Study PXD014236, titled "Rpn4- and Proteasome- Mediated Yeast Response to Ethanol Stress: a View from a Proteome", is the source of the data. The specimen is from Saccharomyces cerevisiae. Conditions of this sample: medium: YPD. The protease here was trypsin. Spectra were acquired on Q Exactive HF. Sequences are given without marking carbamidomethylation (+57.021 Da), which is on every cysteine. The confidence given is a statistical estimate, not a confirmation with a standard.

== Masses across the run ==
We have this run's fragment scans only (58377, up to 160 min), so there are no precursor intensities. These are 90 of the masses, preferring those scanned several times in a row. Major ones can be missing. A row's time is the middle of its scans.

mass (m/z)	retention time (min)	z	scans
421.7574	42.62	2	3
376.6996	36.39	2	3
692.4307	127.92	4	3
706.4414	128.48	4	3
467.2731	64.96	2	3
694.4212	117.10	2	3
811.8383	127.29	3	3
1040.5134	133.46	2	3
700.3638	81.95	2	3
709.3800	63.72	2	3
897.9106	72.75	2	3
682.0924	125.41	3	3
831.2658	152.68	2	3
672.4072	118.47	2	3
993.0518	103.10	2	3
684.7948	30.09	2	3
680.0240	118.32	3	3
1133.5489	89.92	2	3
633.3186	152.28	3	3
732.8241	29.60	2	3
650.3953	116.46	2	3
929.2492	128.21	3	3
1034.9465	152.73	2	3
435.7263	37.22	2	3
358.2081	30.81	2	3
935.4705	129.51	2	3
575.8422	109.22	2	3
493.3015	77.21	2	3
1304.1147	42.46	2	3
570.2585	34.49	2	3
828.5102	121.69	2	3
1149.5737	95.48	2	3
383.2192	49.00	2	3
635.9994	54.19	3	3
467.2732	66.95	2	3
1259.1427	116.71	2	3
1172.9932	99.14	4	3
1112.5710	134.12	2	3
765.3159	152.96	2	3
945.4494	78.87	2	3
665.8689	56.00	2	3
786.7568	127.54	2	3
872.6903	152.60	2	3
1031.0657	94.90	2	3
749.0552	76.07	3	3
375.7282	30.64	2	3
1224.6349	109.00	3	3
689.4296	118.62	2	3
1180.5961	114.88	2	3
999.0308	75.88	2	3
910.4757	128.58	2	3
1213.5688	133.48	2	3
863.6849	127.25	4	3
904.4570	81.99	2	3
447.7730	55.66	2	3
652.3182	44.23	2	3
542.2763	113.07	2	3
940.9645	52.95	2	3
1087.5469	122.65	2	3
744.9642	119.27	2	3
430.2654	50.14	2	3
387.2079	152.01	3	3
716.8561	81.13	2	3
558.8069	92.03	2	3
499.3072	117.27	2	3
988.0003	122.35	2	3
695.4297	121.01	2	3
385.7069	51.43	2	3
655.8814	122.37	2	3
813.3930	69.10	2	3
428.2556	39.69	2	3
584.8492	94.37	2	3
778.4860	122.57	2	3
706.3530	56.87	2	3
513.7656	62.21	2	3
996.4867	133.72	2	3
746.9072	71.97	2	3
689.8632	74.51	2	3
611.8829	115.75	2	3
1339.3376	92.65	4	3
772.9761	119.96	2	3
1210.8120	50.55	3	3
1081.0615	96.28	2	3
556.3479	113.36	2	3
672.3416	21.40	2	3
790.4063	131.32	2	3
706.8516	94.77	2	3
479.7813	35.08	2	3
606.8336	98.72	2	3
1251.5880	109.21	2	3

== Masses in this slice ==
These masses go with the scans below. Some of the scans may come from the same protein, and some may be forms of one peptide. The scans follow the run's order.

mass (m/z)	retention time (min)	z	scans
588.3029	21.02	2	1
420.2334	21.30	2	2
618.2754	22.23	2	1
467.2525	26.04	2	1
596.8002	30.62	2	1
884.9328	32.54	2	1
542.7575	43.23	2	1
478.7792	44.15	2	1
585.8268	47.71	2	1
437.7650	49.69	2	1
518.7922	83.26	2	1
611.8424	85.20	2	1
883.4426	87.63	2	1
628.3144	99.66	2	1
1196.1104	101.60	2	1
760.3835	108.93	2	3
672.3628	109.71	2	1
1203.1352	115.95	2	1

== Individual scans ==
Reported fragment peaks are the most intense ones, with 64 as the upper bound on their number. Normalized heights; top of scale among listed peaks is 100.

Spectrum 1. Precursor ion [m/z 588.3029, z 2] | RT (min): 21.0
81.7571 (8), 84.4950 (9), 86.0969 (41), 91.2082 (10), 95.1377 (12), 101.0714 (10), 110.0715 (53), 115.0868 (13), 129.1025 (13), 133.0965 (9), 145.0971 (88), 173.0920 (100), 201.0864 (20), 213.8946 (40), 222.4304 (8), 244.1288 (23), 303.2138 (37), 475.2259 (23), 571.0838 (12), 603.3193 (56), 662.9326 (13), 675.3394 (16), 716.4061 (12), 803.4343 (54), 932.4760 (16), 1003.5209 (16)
ID: TAAESIANDRK
P(correct): 0.99
From: Fumarate reductase 1 (FRD1, P32614)
Fragment annotation:
81.7571 8 none
84.4950 9 none
86.0969 41 immonium L/I
91.2082 10 none
95.1377 12 none
101.0714 10 none
110.0715 53 none
115.0868 13 none
129.1025 13 y1-H2O
133.0965 9 none
145.0971 88 a2
173.0920 100 b2
201.0864 20 internal AE
213.8946 40 none
222.4304 8 none
244.1288 23 b3
303.2138 37 y2
475.2259 23 none
571.0838 12 none
603.3193 56 y5
662.9326 13 none
675.3394 16 none
716.4061 12 y6
803.4343 54 y7
932.4760 16 y8
1003.5209 16 y9

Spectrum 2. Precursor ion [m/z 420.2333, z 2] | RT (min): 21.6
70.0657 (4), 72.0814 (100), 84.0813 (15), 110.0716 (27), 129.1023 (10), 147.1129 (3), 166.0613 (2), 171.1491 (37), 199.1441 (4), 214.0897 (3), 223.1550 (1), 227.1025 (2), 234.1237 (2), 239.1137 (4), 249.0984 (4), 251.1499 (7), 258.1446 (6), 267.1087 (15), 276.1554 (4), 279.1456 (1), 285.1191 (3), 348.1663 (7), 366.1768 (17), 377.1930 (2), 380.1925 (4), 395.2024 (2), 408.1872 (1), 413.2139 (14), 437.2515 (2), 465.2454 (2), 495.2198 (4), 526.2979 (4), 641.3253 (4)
ID: VVDIHEK
P(correct): 0.99
From: Fumarate reductase 1 (FRD1, P32614)
Fragment annotation:
70.0657 4 none
72.0814 100 immonium V
84.0813 15 immonium K-NH3
110.0716 27 immonium H
129.1023 10 y1-H2O
147.1129 3 y1
166.0613 2 none
171.1491 37 a2
199.1441 4 b2
214.0897 3 none
223.1550 1 internal IH-CO
227.1025 2 none
234.1237 2 none
239.1137 4 internal HE-CO
249.0984 4 internal HE-H2O
251.1499 7 internal IH
258.1446 6 y2-H2O
267.1087 15 internal HE
276.1554 4 y2
279.1456 1 none
285.1191 3 none
348.1663 7 none
366.1768 17 internal DIH
377.1930 2 none
380.1925 4 internal IHE
395.2024 2 y3-H2O
408.1872 1 none
413.2139 14 y3
437.2515 2 none
465.2454 2 internal VDIH
495.2198 4 internal DIHE
526.2979 4 y4
641.3253 4 y5

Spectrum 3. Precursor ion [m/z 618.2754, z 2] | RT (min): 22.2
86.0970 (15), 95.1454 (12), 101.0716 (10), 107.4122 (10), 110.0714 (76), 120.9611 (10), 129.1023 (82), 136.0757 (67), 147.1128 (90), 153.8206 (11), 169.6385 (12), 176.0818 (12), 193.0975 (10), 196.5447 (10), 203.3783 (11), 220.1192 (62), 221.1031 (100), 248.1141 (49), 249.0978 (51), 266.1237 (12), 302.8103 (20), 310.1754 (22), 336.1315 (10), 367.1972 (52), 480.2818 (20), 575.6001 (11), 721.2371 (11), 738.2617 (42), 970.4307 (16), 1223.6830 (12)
ID: QHSCQDIGYK
P(correct): 0.99
From: Inosine-5'-monophosphate dehydrogenase 3 (IMD3, P50095)
Fragment annotation:
86.0970 15 immonium L/I
95.1454 12 none
101.0716 10 a1
107.4122 10 none
110.0714 76 immonium H
120.9611 10 none
129.1023 82 y1-H2O
136.0757 67 immonium Y
147.1128 90 y1
153.8206 11 none
169.6385 12 none
176.0818 12 none
193.0975 10 none
196.5447 10 none
203.3783 11 none
220.1192 62 none
221.1031 100 none
248.1141 49 b2-H2O
249.0978 51 b2-NH3
266.1237 12 b2
302.8103 20 none
310.1754 22 y2
336.1315 10 b3-NH3
367.1972 52 y3
480.2818 20 y4
575.6001 11 none
721.2371 11 none
738.2617 42 b6-H2O
970.4307 16 y8
1223.6830 12 none

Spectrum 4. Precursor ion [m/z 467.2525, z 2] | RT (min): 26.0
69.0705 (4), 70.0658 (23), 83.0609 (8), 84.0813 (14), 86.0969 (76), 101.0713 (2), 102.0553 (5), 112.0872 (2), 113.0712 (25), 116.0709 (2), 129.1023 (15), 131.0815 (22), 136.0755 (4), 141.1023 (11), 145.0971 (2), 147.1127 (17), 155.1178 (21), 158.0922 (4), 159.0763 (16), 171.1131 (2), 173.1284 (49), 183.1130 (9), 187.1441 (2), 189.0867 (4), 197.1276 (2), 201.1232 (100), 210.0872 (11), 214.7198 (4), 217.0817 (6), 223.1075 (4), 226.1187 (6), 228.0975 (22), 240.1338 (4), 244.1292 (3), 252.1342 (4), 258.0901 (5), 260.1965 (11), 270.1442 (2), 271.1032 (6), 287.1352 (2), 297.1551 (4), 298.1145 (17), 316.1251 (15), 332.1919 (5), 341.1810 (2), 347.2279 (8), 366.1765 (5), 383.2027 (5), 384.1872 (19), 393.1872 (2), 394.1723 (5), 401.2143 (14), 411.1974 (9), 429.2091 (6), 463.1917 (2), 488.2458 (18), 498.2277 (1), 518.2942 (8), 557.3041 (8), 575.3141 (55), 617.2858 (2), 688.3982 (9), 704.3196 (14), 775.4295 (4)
ID: ASSIGGNSIK
P(correct): 0.99
From: Fumarate reductase 1 (FRD1, P32614)
Fragment annotation:
69.0705 4 none
70.0658 23 none
83.0609 8 none
84.0813 14 immonium K-NH3
86.0969 76 immonium L/I
101.0713 2 none
102.0553 5 none
112.0872 2 none
113.0712 25 none
116.0709 2 none
129.1023 15 y1-H2O
131.0815 22 a2
136.0755 4 none
141.1023 11 none
145.0971 2 none
147.1127 17 y1
155.1178 21 none
158.0922 4 none
159.0763 16 b2
171.1131 2 none
173.1284 49 none
183.1130 9 none
187.1441 2 none
189.0867 4 none
197.1276 2 none
201.1232 100 none
210.0872 11 none
214.7198 4 none
217.0817 6 none
223.1075 4 none
226.1187 6 none
228.0975 22 b3-H2O
240.1338 4 none
244.1292 3 none
252.1342 4 none
258.0901 5 none
260.1965 11 y2
270.1442 2 none
271.1032 6 none
287.1352 2 none
297.1551 4 none
298.1145 17 none
316.1251 15 internal GGNS
332.1919 5 none
341.1810 2 b4-H2O
347.2279 8 y3
366.1765 5 none
383.2027 5 none
384.1872 19 none
393.1872 2 none
394.1723 5 none
401.2143 14 none
411.1974 9 none
429.2091 6 none
463.1917 2 none
488.2458 18 none
498.2277 1 none
518.2942 8 y5
557.3041 8 y6-H2O
575.3141 55 y6
617.2858 2 none
688.3982 9 y7
704.3196 14 none
775.4295 4 y8

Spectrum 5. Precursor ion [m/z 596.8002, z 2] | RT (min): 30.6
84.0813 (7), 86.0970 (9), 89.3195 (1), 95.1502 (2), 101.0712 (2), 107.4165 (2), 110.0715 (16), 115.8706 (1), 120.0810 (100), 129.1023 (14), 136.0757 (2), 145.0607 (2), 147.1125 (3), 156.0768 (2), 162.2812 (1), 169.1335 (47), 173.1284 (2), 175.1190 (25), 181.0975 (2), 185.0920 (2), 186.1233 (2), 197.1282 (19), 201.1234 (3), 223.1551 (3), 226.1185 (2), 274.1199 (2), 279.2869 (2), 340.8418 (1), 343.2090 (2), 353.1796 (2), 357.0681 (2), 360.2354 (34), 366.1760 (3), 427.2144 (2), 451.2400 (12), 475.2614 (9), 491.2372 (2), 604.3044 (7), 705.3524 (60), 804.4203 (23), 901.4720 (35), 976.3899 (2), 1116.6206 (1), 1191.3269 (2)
ID: SGFPVTEDGKR
P(correct): 0.99
From: Inosine-5'-monophosphate dehydrogenase 3 (IMD3, P50095)
Fragment annotation:
84.0813 7 immonium K-NH3
86.0970 9 none
89.3195 1 none
95.1502 2 none
101.0712 2 none
107.4165 2 none
110.0715 16 none
115.8706 1 none
120.0810 100 immonium F
129.1023 14 none
136.0757 2 none
145.0607 2 b2
147.1125 3 none
156.0768 2 none
162.2812 1 none
169.1335 47 internal PV-CO
173.1284 2 internal VT-CO
175.1190 25 y1
181.0975 2 none
185.0920 2 none
186.1233 2 internal GK
197.1282 19 internal PV
201.1234 3 internal VT
223.1551 3 none
226.1185 2 none
274.1199 2 b3-H2O
279.2869 2 none
340.8418 1 none
343.2090 2 y3-NH3
353.1796 2 y6 2+
357.0681 2 none
360.2354 34 y3
366.1760 3 none
427.2144 2 none
451.2400 12 y8 2+
475.2614 9 y4
491.2372 2 none
604.3044 7 y5
705.3524 60 y6
804.4203 23 y7
901.4720 35 y8
976.3899 2 none
1116.6206 1 none
1191.3269 2 none

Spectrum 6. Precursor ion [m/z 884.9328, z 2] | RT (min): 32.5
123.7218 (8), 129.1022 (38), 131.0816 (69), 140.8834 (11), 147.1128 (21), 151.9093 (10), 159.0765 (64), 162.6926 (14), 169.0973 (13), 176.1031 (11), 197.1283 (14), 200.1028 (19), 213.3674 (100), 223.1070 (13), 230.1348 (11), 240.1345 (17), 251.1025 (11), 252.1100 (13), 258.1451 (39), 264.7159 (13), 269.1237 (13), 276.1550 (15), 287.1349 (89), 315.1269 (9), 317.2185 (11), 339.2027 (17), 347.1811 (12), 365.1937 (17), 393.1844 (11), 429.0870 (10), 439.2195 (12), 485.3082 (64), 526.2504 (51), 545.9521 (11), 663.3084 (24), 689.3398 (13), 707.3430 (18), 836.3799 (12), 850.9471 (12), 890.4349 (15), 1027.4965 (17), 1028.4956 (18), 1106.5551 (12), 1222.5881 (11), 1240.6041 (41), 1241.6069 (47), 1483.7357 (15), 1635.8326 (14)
ID: SAQLEGGVHNLHSYEK
P(correct): 0.99
From: Inosine-5'-monophosphate dehydrogenase 3 (IMD3, P50095) (or a close relative)
Fragment annotation:
123.7218 8 none
129.1022 38 y1-H2O
131.0816 69 a2
140.8834 11 none
147.1128 21 y1
151.9093 10 none
159.0765 64 b2
162.6926 14 none
169.0973 13 none
176.1031 11 none
197.1283 14 none
200.1028 19 internal AQ
213.3674 100 none
223.1070 13 internal SY-CO
230.1348 11 none
240.1345 17 none
251.1025 11 internal SY
252.1100 13 internal HN
258.1451 39 y2-H2O
264.7159 13 none
269.1237 13 b3-H2O
276.1550 15 y2
287.1349 89 b3
315.1269 9 none
317.2185 11 none
339.2027 17 none
347.1811 12 none
365.1937 17 internal HNL
393.1844 11 none
429.0870 10 none
439.2195 12 y3
485.3082 64 none
526.2504 51 y4
545.9521 11 none
663.3084 24 y5
689.3398 13 none
707.3430 18 none
836.3799 12 none
850.9471 12 none
890.4349 15 y7
1027.4965 17 y8
1028.4956 18 y8 iso1
1106.5551 12 b11
1222.5881 11 y11-H2O
1240.6041 41 y11
1241.6069 47 y11 iso1
1483.7357 15 none
1635.8326 14 none

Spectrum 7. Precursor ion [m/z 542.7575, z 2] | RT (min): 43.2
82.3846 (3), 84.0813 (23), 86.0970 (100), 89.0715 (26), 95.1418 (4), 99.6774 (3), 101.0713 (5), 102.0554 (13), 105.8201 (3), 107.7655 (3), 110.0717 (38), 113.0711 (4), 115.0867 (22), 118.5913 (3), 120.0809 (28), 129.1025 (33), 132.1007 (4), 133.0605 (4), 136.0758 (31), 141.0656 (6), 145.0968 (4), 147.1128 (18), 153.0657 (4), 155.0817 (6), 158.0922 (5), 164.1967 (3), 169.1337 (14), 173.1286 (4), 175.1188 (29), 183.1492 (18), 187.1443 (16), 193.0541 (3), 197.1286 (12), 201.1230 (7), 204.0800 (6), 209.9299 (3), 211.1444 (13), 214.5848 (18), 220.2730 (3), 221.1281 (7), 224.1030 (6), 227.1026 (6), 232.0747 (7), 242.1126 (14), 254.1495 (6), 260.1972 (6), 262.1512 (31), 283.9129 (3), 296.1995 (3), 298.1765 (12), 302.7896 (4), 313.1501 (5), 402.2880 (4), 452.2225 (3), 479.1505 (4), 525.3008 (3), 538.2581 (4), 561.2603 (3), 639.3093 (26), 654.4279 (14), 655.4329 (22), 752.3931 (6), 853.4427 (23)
ID: ACTLTFESR
P(correct): 0.99
From: Vacuolar membrane protease (PFF1, P38244) (or a close relative)
Fragment annotation:
82.3846 3 none
84.0813 23 none
86.0970 100 immonium L/I
89.0715 26 none
95.1418 4 none
99.6774 3 none
101.0713 5 none
102.0554 13 immonium E
105.8201 3 none
107.7655 3 none
110.0717 38 none
113.0711 4 none
115.0867 22 none
118.5913 3 none
120.0809 28 immonium F
129.1025 33 none
132.1007 4 none
133.0605 4 none
136.0758 31 none
141.0656 6 none
145.0968 4 none
147.1128 18 none
153.0657 4 none
155.0817 6 none
158.0922 5 y1-NH3
164.1967 3 none
169.1337 14 none
173.1286 4 none
175.1188 29 y1
183.1492 18 none
187.1443 16 none
193.0541 3 none
197.1286 12 none
201.1230 7 none
204.0800 6 a2
209.9299 3 none
211.1444 13 none
214.5848 18 none
220.2730 3 none
221.1281 7 none
224.1030 6 none
227.1026 6 none
232.0747 7 b2
242.1126 14 none
254.1495 6 none
260.1972 6 none
262.1512 31 y2
283.9129 3 none
296.1995 3 none
298.1765 12 none
302.7896 4 none
313.1501 5 none
402.2880 4 none
452.2225 3 none
479.1505 4 none
525.3008 3 none
538.2581 4 y4
561.2603 3 none
639.3093 26 y5
654.4279 14 none
655.4329 22 none
752.3931 6 y6
853.4427 23 y7

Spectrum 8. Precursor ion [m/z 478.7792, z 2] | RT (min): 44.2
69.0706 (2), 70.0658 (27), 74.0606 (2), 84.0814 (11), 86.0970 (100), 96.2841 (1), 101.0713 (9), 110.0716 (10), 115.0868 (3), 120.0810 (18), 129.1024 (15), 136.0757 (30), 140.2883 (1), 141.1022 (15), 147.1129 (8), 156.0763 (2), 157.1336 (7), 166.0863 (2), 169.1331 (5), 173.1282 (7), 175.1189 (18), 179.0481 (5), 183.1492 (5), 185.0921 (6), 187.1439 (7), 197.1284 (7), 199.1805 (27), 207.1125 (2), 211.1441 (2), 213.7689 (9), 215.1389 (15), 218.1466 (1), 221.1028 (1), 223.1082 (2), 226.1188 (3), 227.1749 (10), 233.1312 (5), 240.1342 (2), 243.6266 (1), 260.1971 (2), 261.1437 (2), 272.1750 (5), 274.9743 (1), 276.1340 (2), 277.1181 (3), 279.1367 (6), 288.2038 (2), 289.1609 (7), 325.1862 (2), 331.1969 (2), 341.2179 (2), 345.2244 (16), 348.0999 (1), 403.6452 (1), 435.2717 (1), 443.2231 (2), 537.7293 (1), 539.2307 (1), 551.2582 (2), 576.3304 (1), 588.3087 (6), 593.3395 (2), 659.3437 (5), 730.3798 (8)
ID: LIAAGADGLR
P(correct): 0.99
From: Inosine-5'-monophosphate dehydrogenase 3 (IMD3, P50095) (or a close relative)
Fragment annotation:
69.0706 2 none
70.0658 27 none
74.0606 2 none
84.0814 11 none
86.0970 100 immonium L/I
96.2841 1 none
101.0713 9 none
110.0716 10 none
115.0868 3 none
120.0810 18 none
129.1024 15 none
136.0757 30 none
140.2883 1 none
141.1022 15 none
147.1129 8 none
156.0763 2 none
157.1336 7 none
166.0863 2 none
169.1331 5 none
173.1282 7 none
175.1189 18 y1
179.0481 5 none
183.1492 5 none
185.0921 6 none
187.1439 7 none
197.1284 7 none
199.1805 27 a2
207.1125 2 none
211.1441 2 none
213.7689 9 none
215.1389 15 none
218.1466 1 none
221.1028 1 none
223.1082 2 none
226.1188 3 none
227.1749 10 b2
233.1312 5 none
240.1342 2 none
243.6266 1 none
260.1971 2 none
261.1437 2 none
272.1750 5 none
274.9743 1 none
276.1340 2 none
277.1181 3 none
279.1367 6 none
288.2038 2 y2
289.1609 7 none
325.1862 2 none
331.1969 2 none
341.2179 2 none
345.2244 16 y3
348.0999 1 none
403.6452 1 none
435.2717 1 none
443.2231 2 y4-NH3
537.7293 1 none
539.2307 1 none
551.2582 2 none
576.3304 1 none
588.3087 6 y6
593.3395 2 none
659.3437 5 y7
730.3798 8 y8

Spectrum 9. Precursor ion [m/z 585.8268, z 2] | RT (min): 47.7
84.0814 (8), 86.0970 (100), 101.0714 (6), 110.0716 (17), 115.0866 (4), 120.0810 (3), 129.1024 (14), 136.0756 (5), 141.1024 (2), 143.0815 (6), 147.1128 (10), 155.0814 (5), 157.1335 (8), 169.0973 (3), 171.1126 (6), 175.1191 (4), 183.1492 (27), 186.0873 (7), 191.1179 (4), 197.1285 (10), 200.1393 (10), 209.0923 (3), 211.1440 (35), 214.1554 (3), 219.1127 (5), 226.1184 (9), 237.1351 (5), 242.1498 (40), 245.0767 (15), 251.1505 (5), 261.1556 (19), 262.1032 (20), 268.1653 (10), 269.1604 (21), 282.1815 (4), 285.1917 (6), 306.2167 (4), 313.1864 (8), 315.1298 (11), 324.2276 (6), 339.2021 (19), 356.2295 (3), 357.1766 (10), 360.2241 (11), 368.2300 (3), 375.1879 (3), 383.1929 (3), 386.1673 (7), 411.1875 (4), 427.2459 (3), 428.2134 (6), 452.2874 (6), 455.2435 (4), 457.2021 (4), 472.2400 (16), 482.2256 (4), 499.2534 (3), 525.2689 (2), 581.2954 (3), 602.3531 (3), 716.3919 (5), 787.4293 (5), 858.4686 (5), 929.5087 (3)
ID: AGLAAANELVNK
P(correct): 0.99
From: Fumarate reductase 1 (FRD1, P32614)
Fragment annotation:
84.0814 8 immonium K-NH3
86.0970 100 immonium L/I
101.0714 6 a2
110.0716 17 none
115.0866 4 none
120.0810 3 none
129.1024 14 y1-H2O
136.0756 5 none
141.1024 2 none
143.0815 6 none
147.1128 10 y1
155.0814 5 none
157.1335 8 none
169.0973 3 none
171.1126 6 none
175.1191 4 none
183.1492 27 none
186.0873 7 none
191.1179 4 none
197.1285 10 none
200.1393 10 none
209.0923 3 none
211.1440 35 none
214.1554 3 a3
219.1127 5 none
226.1184 9 none
237.1351 5 none
242.1498 40 b3
245.0767 15 none
251.1505 5 none
261.1556 19 y2
262.1032 20 none
268.1653 10 none
269.1604 21 none
282.1815 4 none
285.1917 6 a4
306.2167 4 none
313.1864 8 b4
315.1298 11 internal ANE
324.2276 6 none
339.2021 19 none
356.2295 3 none
357.1766 10 internal NEL
360.2241 11 y3
368.2300 3 none
375.1879 3 none
383.1929 3 none
386.1673 7 internal AANE
411.1875 4 none
427.2459 3 none
428.2134 6 internal ANEL
452.2874 6 none
455.2435 4 none
457.2021 4 none
472.2400 16 none
482.2256 4 none
499.2534 3 none
525.2689 2 none
581.2954 3 none
602.3531 3 y5
716.3919 5 y6
787.4293 5 y7
858.4686 5 y8
929.5087 3 y9

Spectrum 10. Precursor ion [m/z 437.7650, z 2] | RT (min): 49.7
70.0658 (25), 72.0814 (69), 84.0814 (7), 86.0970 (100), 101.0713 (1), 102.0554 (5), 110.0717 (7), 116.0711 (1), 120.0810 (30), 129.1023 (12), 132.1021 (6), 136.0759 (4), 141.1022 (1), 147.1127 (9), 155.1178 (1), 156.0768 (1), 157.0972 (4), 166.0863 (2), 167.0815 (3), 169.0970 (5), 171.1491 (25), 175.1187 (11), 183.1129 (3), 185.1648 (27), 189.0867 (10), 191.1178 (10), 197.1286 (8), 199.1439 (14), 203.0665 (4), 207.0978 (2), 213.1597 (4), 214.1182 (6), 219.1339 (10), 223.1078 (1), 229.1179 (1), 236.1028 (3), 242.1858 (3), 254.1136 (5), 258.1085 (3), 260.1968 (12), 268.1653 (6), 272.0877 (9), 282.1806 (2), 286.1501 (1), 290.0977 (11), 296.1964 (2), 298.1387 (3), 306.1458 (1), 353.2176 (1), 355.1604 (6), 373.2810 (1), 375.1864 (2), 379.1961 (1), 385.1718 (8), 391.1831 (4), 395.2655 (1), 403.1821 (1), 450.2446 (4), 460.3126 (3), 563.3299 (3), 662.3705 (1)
ID: LVSDSLLK
P(correct): 0.90
Next best: DSIVSLIK [0.05]
More than one peptide fits the precursor and some of the fragments.
From: Chromatin structure-remodeling complex protein RSC58 (RSC58, Q07979)
Fragment annotation, assuming the first:
70.0658 25 none
72.0814 69 immonium V
84.0814 7 immonium K-NH3
86.0970 100 immonium L/I
101.0713 1 none
102.0554 5 none
110.0717 7 none
116.0711 1 none
120.0810 30 none
129.1023 12 y1-H2O
132.1021 6 none
136.0759 4 none
141.1022 1 none
147.1127 9 y1
155.1178 1 none
156.0768 1 none
157.0972 4 none
166.0863 2 none
167.0815 3 none
169.0970 5 none
171.1491 25 none
175.1187 11 none
183.1129 3 none
185.1648 27 a2
189.0867 10 none
191.1178 10 none
197.1286 8 none
199.1439 14 none
203.0665 4 internal SD
207.0978 2 none
213.1597 4 b2
214.1182 6 none
219.1339 10 none
223.1078 1 none
229.1179 1 none
236.1028 3 none
242.1858 3 y2-H2O
254.1136 5 none
258.1085 3 none
260.1968 12 y2
268.1653 6 none
272.0877 9 internal SDS-H2O
282.1806 2 b3-H2O
286.1501 1 none
290.0977 11 internal SDS
296.1964 2 none
298.1387 3 none
306.1458 1 none
353.2176 1 none
355.1604 6 none
373.2810 1 y3
375.1864 2 none
379.1961 1 none
385.1718 8 none
391.1831 4 none
395.2655 1 none
403.1821 1 internal SDSL
450.2446 4 none
460.3126 3 y4
563.3299 3 none
662.3705 1 y6

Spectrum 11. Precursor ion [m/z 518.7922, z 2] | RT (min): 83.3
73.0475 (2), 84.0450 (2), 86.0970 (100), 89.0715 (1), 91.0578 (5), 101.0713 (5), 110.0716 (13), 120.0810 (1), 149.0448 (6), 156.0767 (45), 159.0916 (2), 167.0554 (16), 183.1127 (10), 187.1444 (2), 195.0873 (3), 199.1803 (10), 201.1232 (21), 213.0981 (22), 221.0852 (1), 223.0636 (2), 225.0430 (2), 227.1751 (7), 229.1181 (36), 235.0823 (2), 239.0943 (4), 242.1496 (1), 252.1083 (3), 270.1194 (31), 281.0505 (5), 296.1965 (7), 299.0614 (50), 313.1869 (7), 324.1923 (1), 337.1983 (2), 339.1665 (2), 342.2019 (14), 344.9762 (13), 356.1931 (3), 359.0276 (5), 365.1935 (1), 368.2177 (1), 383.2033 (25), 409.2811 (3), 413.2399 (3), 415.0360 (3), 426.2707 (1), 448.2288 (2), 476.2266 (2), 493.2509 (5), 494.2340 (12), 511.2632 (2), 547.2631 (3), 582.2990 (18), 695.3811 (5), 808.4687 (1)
ID: LDLLAQLGGH
P(correct): 0.99
From: Fumarate reductase 1 (FRD1, P32614) (or a close relative)
Fragment annotation:
73.0475 2 none
84.0450 2 immonium Q-NH3
86.0970 100 immonium L/I
89.0715 1 none
91.0578 5 none
101.0713 5 immonium Q
110.0716 13 immonium H
120.0810 1 none
149.0448 6 none
156.0767 45 y1
159.0916 2 none
167.0554 16 none
183.1127 10 none
187.1444 2 none
195.0873 3 y2-H2O
199.1803 10 internal LL-CO
201.1232 21 a2
213.0981 22 y2
221.0852 1 none
223.0636 2 none
225.0430 2 none
227.1751 7 internal LL
229.1181 36 b2
235.0823 2 none
239.0943 4 none
242.1496 1 internal QL
252.1083 3 y3-H2O
270.1194 31 y3
281.0505 5 none
296.1965 7 none
299.0614 50 none
313.1869 7 internal LAQ
324.1923 1 b3-H2O
337.1983 2 none
339.1665 2 none
342.2019 14 b3
344.9762 13 none
356.1931 3 internal QLGG
359.0276 5 none
365.1935 1 y4-H2O
368.2177 1 none
383.2033 25 y4
409.2811 3 none
413.2399 3 internal DLLA
415.0360 3 none
426.2707 1 internal LLAQ
448.2288 2 none
476.2266 2 none
493.2509 5 none
494.2340 12 y5-NH3
511.2632 2 y5
547.2631 3 none
582.2990 18 y6
695.3811 5 y7
808.4687 1 y8

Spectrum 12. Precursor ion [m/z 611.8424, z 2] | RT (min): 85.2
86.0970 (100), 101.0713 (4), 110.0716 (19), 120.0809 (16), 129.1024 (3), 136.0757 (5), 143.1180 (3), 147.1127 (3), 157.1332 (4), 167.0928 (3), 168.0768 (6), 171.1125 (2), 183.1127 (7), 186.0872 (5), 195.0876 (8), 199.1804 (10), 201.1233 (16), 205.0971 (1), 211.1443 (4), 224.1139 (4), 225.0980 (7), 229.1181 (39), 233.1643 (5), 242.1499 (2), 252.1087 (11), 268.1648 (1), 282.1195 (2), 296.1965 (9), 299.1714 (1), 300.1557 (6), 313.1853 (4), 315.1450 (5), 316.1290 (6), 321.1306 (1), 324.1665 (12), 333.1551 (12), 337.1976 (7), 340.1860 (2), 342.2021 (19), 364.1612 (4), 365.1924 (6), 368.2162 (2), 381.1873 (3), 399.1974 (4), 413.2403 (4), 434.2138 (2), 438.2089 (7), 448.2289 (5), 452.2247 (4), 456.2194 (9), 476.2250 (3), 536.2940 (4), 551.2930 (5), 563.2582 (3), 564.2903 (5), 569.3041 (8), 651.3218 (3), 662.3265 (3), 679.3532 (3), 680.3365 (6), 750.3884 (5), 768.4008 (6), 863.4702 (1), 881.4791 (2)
Compared with scan 11, this peptide measures about 186.10 Da heavier. Shared peaks include scan 11's b2 and b3. Moved by the same mass: that scan's y2 to 399.1974 (y4 here), y3 to 456.2194 (y5 here), y4 to 569.3041 (y6 here), y6 to 768.4008 (y8 here), y7 to 881.4791 (y9 here).
ID: LDLLAQLGGHSV
P(correct): 0.99
From: Fumarate reductase 1 (FRD1, P32614) (or a close relative)
Fragment annotation:
86.0970 100 immonium L/I
101.0713 4 immonium Q
110.0716 19 immonium H
120.0809 16 none
129.1024 3 none
136.0757 5 none
143.1180 3 internal LG-CO
147.1127 3 none
157.1332 4 none
167.0928 3 internal GH-CO
168.0768 6 none
171.1125 2 internal LG
183.1127 7 none
186.0872 5 none
195.0876 8 internal GH
199.1804 10 none
201.1233 16 a2
205.0971 1 none
211.1443 4 none
224.1139 4 none
225.0980 7 internal HS
229.1181 39 b2
233.1643 5 none
242.1499 2 internal QL
252.1087 11 internal GGH
268.1648 1 none
282.1195 2 internal GHS
296.1965 9 none
299.1714 1 internal QLG
300.1557 6 none
313.1853 4 internal LAQ
315.1450 5 none
316.1290 6 none
321.1306 1 none
324.1665 12 y3-H2O
333.1551 12 none
337.1976 7 none
340.1860 2 none
342.2021 19 b3
364.1612 4 none
365.1924 6 internal LGGH
368.2162 2 none
381.1873 3 y4-H2O
399.1974 4 y4
413.2403 4 internal DLLA
434.2138 2 none
438.2089 7 y5-H2O
448.2289 5 none
452.2247 4 none
456.2194 9 y5
476.2250 3 none
536.2940 4 none
551.2930 5 y6-H2O
563.2582 3 none
564.2903 5 none
569.3041 8 y6
651.3218 3 none
662.3265 3 none
679.3532 3 y7-H2O
680.3365 6 y7-NH3
750.3884 5 y8-H2O
768.4008 6 y8
863.4702 1 y9-H2O
881.4791 2 y9

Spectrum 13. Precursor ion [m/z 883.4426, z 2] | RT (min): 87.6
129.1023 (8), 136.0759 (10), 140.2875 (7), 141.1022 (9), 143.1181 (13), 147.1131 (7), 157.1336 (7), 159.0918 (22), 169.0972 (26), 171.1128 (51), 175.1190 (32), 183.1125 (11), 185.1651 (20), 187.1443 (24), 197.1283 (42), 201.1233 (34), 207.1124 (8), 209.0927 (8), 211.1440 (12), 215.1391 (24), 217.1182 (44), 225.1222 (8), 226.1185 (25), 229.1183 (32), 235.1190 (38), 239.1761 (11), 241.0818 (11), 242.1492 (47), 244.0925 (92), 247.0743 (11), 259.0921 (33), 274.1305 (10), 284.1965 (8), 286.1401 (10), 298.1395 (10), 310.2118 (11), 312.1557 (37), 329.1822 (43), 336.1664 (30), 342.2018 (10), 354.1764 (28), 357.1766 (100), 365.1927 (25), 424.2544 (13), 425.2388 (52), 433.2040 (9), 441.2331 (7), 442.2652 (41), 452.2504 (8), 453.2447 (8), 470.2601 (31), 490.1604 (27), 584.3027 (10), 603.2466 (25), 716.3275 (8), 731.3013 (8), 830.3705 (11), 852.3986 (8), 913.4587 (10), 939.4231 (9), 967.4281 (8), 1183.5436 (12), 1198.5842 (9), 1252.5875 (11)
ID: LGADLIDMDQIQVHPT
P(correct): 0.99
From: Fumarate reductase 1 (FRD1, P32614)
Fragment annotation:
129.1023 8 none
136.0759 10 none
140.2875 7 none
141.1022 9 none
143.1181 13 a2
147.1131 7 none
157.1336 7 none
159.0918 22 none
169.0972 26 none
171.1128 51 b2
175.1190 32 none
183.1125 11 none
185.1651 20 none
187.1443 24 none
197.1283 42 none
201.1233 34 none
207.1124 8 none
209.0927 8 none
211.1440 12 none
215.1391 24 none
217.1182 44 y2
225.1222 8 none
226.1185 25 none
229.1183 32 none
235.1190 38 none
239.1761 11 none
241.0818 11 none
242.1492 47 b3
244.0925 92 internal GAD
247.0743 11 none
259.0921 33 none
274.1305 10 none
284.1965 8 none
286.1401 10 none
298.1395 10 none
310.2118 11 none
312.1557 37 none
329.1822 43 a4
336.1664 30 y3-H2O
342.2018 10 internal DLI
354.1764 28 y3
357.1766 100 b4
365.1927 25 internal QVH
424.2544 13 none
425.2388 52 none
433.2040 9 none
441.2331 7 none
442.2652 41 a5
452.2504 8 b5-H2O
453.2447 8 y4
470.2601 31 b5
490.1604 27 internal DMDQ
584.3027 10 none
603.2466 25 none
716.3275 8 none
731.3013 8 none
830.3705 11 none
852.3986 8 none
913.4587 10 none
939.4231 9 none
967.4281 8 none
1183.5436 12 y10
1198.5842 9 none
1252.5875 11 none

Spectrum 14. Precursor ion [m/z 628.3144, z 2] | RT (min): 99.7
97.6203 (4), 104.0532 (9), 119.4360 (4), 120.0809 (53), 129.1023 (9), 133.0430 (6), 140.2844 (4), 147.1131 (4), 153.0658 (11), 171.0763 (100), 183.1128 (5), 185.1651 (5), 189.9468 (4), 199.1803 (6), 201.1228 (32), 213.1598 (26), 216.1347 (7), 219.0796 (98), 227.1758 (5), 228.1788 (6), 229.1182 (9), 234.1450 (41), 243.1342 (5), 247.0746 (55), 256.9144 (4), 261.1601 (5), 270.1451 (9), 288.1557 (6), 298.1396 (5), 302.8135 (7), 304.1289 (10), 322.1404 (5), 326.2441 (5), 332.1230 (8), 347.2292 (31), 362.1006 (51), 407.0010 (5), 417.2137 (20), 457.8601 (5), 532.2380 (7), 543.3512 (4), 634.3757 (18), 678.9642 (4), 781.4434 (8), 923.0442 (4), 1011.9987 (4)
ID: DMDLFSSIISK
P(correct): 0.99
From: Chromatin structure-remodeling complex protein RSC58 (RSC58, Q07979)
Fragment annotation:
97.6203 4 none
104.0532 9 immonium M
119.4360 4 none
120.0809 53 immonium F
129.1023 9 y1-H2O
133.0430 6 none
140.2844 4 none
147.1131 4 y1
153.0658 11 none
171.0763 100 none
183.1128 5 internal SI-H2O
185.1651 5 none
189.9468 4 none
199.1803 6 internal II-CO
201.1228 32 internal SI
213.1598 26 none
216.1347 7 y2-H2O
219.0796 98 a2
227.1758 5 internal II
228.1788 6 none
229.1182 9 internal DL
234.1450 41 y2
243.1342 5 none
247.0746 55 b2
256.9144 4 none
261.1601 5 internal LF
270.1451 9 internal SSI-H2O
288.1557 6 internal SSI
298.1396 5 none
302.8135 7 none
304.1289 10 internal FSS-H2O
322.1404 5 internal FSS
326.2441 5 none
332.1230 8 none
347.2292 31 y3
362.1006 51 b3
407.0010 5 none
417.2137 20 none
457.8601 5 none
532.2380 7 none
543.3512 4 none
634.3757 18 y6
678.9642 4 none
781.4434 8 y7
923.0442 4 none
1011.9987 4 none

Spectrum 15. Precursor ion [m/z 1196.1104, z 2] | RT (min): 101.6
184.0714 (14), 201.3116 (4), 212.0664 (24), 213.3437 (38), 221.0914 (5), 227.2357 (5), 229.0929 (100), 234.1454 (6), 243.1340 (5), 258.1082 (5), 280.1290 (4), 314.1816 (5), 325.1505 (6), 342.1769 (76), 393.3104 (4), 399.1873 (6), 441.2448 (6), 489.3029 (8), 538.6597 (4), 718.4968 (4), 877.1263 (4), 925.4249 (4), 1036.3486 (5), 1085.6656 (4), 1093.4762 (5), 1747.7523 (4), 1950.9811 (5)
ID: NNIVPSVDNSYSLEQIEAALSK
P(correct): 0.60
From: Ribonuclease T2-like (RNY1, Q02933), if the peptide is right
Fragment annotation:
184.0714 14 none
201.3116 4 none
212.0664 24 b2-NH3
213.3437 38 none
221.0914 5 none
227.2357 5 none
229.0929 100 b2
234.1454 6 y2
243.1340 5 internal LE
258.1082 5 internal EQ
280.1290 4 none
314.1816 5 a3
325.1505 6 b3-NH3
342.1769 76 b3
393.3104 4 none
399.1873 6 internal PSVD
441.2448 6 b4
489.3029 8 y5
538.6597 4 none
718.4968 4 none
877.1263 4 none
925.4249 4 none
1036.3486 5 none
1085.6656 4 none
1093.4762 5 none
1747.7523 4 none
1950.9811 5 y18

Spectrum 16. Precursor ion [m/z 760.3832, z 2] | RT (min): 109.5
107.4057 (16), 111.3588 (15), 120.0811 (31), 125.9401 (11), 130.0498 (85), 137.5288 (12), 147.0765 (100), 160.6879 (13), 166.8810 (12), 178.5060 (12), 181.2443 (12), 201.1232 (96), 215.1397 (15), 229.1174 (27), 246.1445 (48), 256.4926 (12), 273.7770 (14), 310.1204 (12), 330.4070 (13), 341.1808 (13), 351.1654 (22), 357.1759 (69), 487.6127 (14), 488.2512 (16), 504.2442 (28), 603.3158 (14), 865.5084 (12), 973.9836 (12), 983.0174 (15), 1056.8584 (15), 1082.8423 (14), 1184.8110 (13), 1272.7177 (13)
ID: DIQFVEDNSLLVQ
P(correct): 0.99
From: Inosine-5'-monophosphate dehydrogenase 3 (IMD3, P50095) (or a close relative)
Fragment annotation:
107.4057 16 none
111.3588 15 none
120.0811 31 immonium F
125.9401 11 none
130.0498 85 y1-NH3
137.5288 12 none
147.0765 100 y1
160.6879 13 none
166.8810 12 none
178.5060 12 none
181.2443 12 none
201.1232 96 a2
215.1397 15 none
229.1174 27 b2
246.1445 48 y2
256.4926 12 none
273.7770 14 none
310.1204 12 none
330.4070 13 none
341.1808 13 none
351.1654 22 none
357.1759 69 b3
487.6127 14 none
488.2512 16 none
504.2442 28 b4
603.3158 14 b5
865.5084 12 none
973.9836 12 none
983.0174 15 none
1056.8584 15 none
1082.8423 14 none
1184.8110 13 none
1272.7177 13 none

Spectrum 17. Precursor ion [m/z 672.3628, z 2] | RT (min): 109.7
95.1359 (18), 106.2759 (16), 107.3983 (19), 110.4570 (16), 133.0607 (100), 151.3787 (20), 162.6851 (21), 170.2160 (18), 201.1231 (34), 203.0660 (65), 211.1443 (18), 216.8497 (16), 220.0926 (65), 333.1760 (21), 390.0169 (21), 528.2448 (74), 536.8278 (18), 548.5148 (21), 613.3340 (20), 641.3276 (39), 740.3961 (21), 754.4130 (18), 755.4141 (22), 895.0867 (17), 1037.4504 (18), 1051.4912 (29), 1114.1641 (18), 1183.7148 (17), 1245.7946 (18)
ID: LPPGFEIVSALSN
P(correct): 0.99
From: Fumarate reductase 1 (FRD1, P32614)
Fragment annotation:
95.1359 18 none
106.2759 16 none
107.3983 19 none
110.4570 16 none
133.0607 100 y1
151.3787 20 none
162.6851 21 none
170.2160 18 none
201.1231 34 none
203.0660 65 y2-NH3
211.1443 18 b2
216.8497 16 none
220.0926 65 y2
333.1760 21 y3
390.0169 21 none
528.2448 74 internal PPGFE
536.8278 18 none
548.5148 21 none
613.3340 20 a6
641.3276 39 b6
740.3961 21 none
754.4130 18 b7
755.4141 22 none
895.0867 17 none
1037.4504 18 none
1051.4912 29 none
1114.1641 18 none
1183.7148 17 none
1245.7946 18 none

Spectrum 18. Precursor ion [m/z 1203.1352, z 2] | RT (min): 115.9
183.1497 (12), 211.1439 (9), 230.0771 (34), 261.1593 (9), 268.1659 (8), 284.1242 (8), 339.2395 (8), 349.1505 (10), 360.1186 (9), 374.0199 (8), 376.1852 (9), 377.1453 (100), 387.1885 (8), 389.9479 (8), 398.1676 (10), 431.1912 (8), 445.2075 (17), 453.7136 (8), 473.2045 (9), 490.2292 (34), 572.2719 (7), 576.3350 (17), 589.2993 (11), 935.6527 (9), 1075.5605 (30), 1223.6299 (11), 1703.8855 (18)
ID: NDFLVLPGLVDFPSSEVSLQTK
P(correct): 0.90
From: Inosine-5'-monophosphate dehydrogenase 3 (IMD3, P50095)
Fragment annotation:
183.1497 12 internal LP-CO
211.1439 9 internal LP
230.0771 34 b2
261.1593 9 internal FL
268.1659 8 internal LPG
284.1242 8 none
339.2395 8 none
349.1505 10 a3
360.1186 9 b3-NH3
374.0199 8 none
376.1852 9 internal DFL
377.1453 100 b3
387.1885 8 none
389.9479 8 none
398.1676 10 none
431.1912 8 none
445.2075 17 none
453.7136 8 none
473.2045 9 b4-NH3
490.2292 34 b4
572.2719 7 b5-NH3
576.3350 17 y5
589.2993 11 b5
935.6527 9 none
1075.5605 30 y10
1223.6299 11 none
1703.8855 18 y16

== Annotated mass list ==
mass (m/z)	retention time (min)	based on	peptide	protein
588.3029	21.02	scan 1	TAAESIANDRK	FRD1
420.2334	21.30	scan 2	VVDIHEK	FRD1
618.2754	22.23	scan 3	QHSCQDIGYK	IMD3
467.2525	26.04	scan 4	ASSIGGNSIK	FRD1
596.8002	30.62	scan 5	SGFPVTEDGKR	IMD3
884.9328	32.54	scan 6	SAQLEGGVHNLHSYEK	IMD3 (or a close relative)
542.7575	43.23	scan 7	ACTLTFESR	PFF1 (or a close relative)
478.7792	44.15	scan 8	LIAAGADGLR	IMD3 (or a close relative)
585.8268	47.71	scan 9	AGLAAANELVNK	FRD1
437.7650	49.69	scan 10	LVSDSLLK	RSC58
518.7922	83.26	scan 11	LDLLAQLGGH	FRD1 (or a close relative)
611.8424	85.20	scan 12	LDLLAQLGGHSV	FRD1 (or a close relative)
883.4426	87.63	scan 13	LGADLIDMDQIQVHPT	FRD1
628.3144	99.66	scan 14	DMDLFSSIISK	RSC58
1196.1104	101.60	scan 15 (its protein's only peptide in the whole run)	NNIVPSVDNSYSLEQIEAALSK (uncertain)	RNY1, if the peptide is right (rests on one peptide)
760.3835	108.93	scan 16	DIQFVEDNSLLVQ	IMD3 (or a close relative)
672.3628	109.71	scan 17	LPPGFEIVSALSN	FRD1
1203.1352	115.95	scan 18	NDFLVLPGLVDFPSSEVSLQTK	IMD3

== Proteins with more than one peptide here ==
- Scans 1, 2, 4, 9, 11, 12, 13 and 17: 8 peptides of Fumarate reductase 1 (FRD1, P32614). These scans cover residues 14-25, 36-45, 109-120, 130-142, 163-169, 236-251 and 460-470 of its 470 residues. 2 of the peptides could also come from a close relative.
- Scans 3, 5, 6, 8, 16 and 18: 6 peptides of Inosine-5'-monophosphate dehydrogenase 3 (IMD3, P50095). These scans cover residues 40-61, 147-157, 169-181, 317-326, 473-482 and 504-519 of its 523 residues. 3 of the peptides could also come from a close relative.
- Scans 10 and 14: 2 peptides of Chromatin structure-remodeling complex protein RSC58 (RSC58, Q07979). These scans cover residues 201-211 and 418-425 of its 502 residues.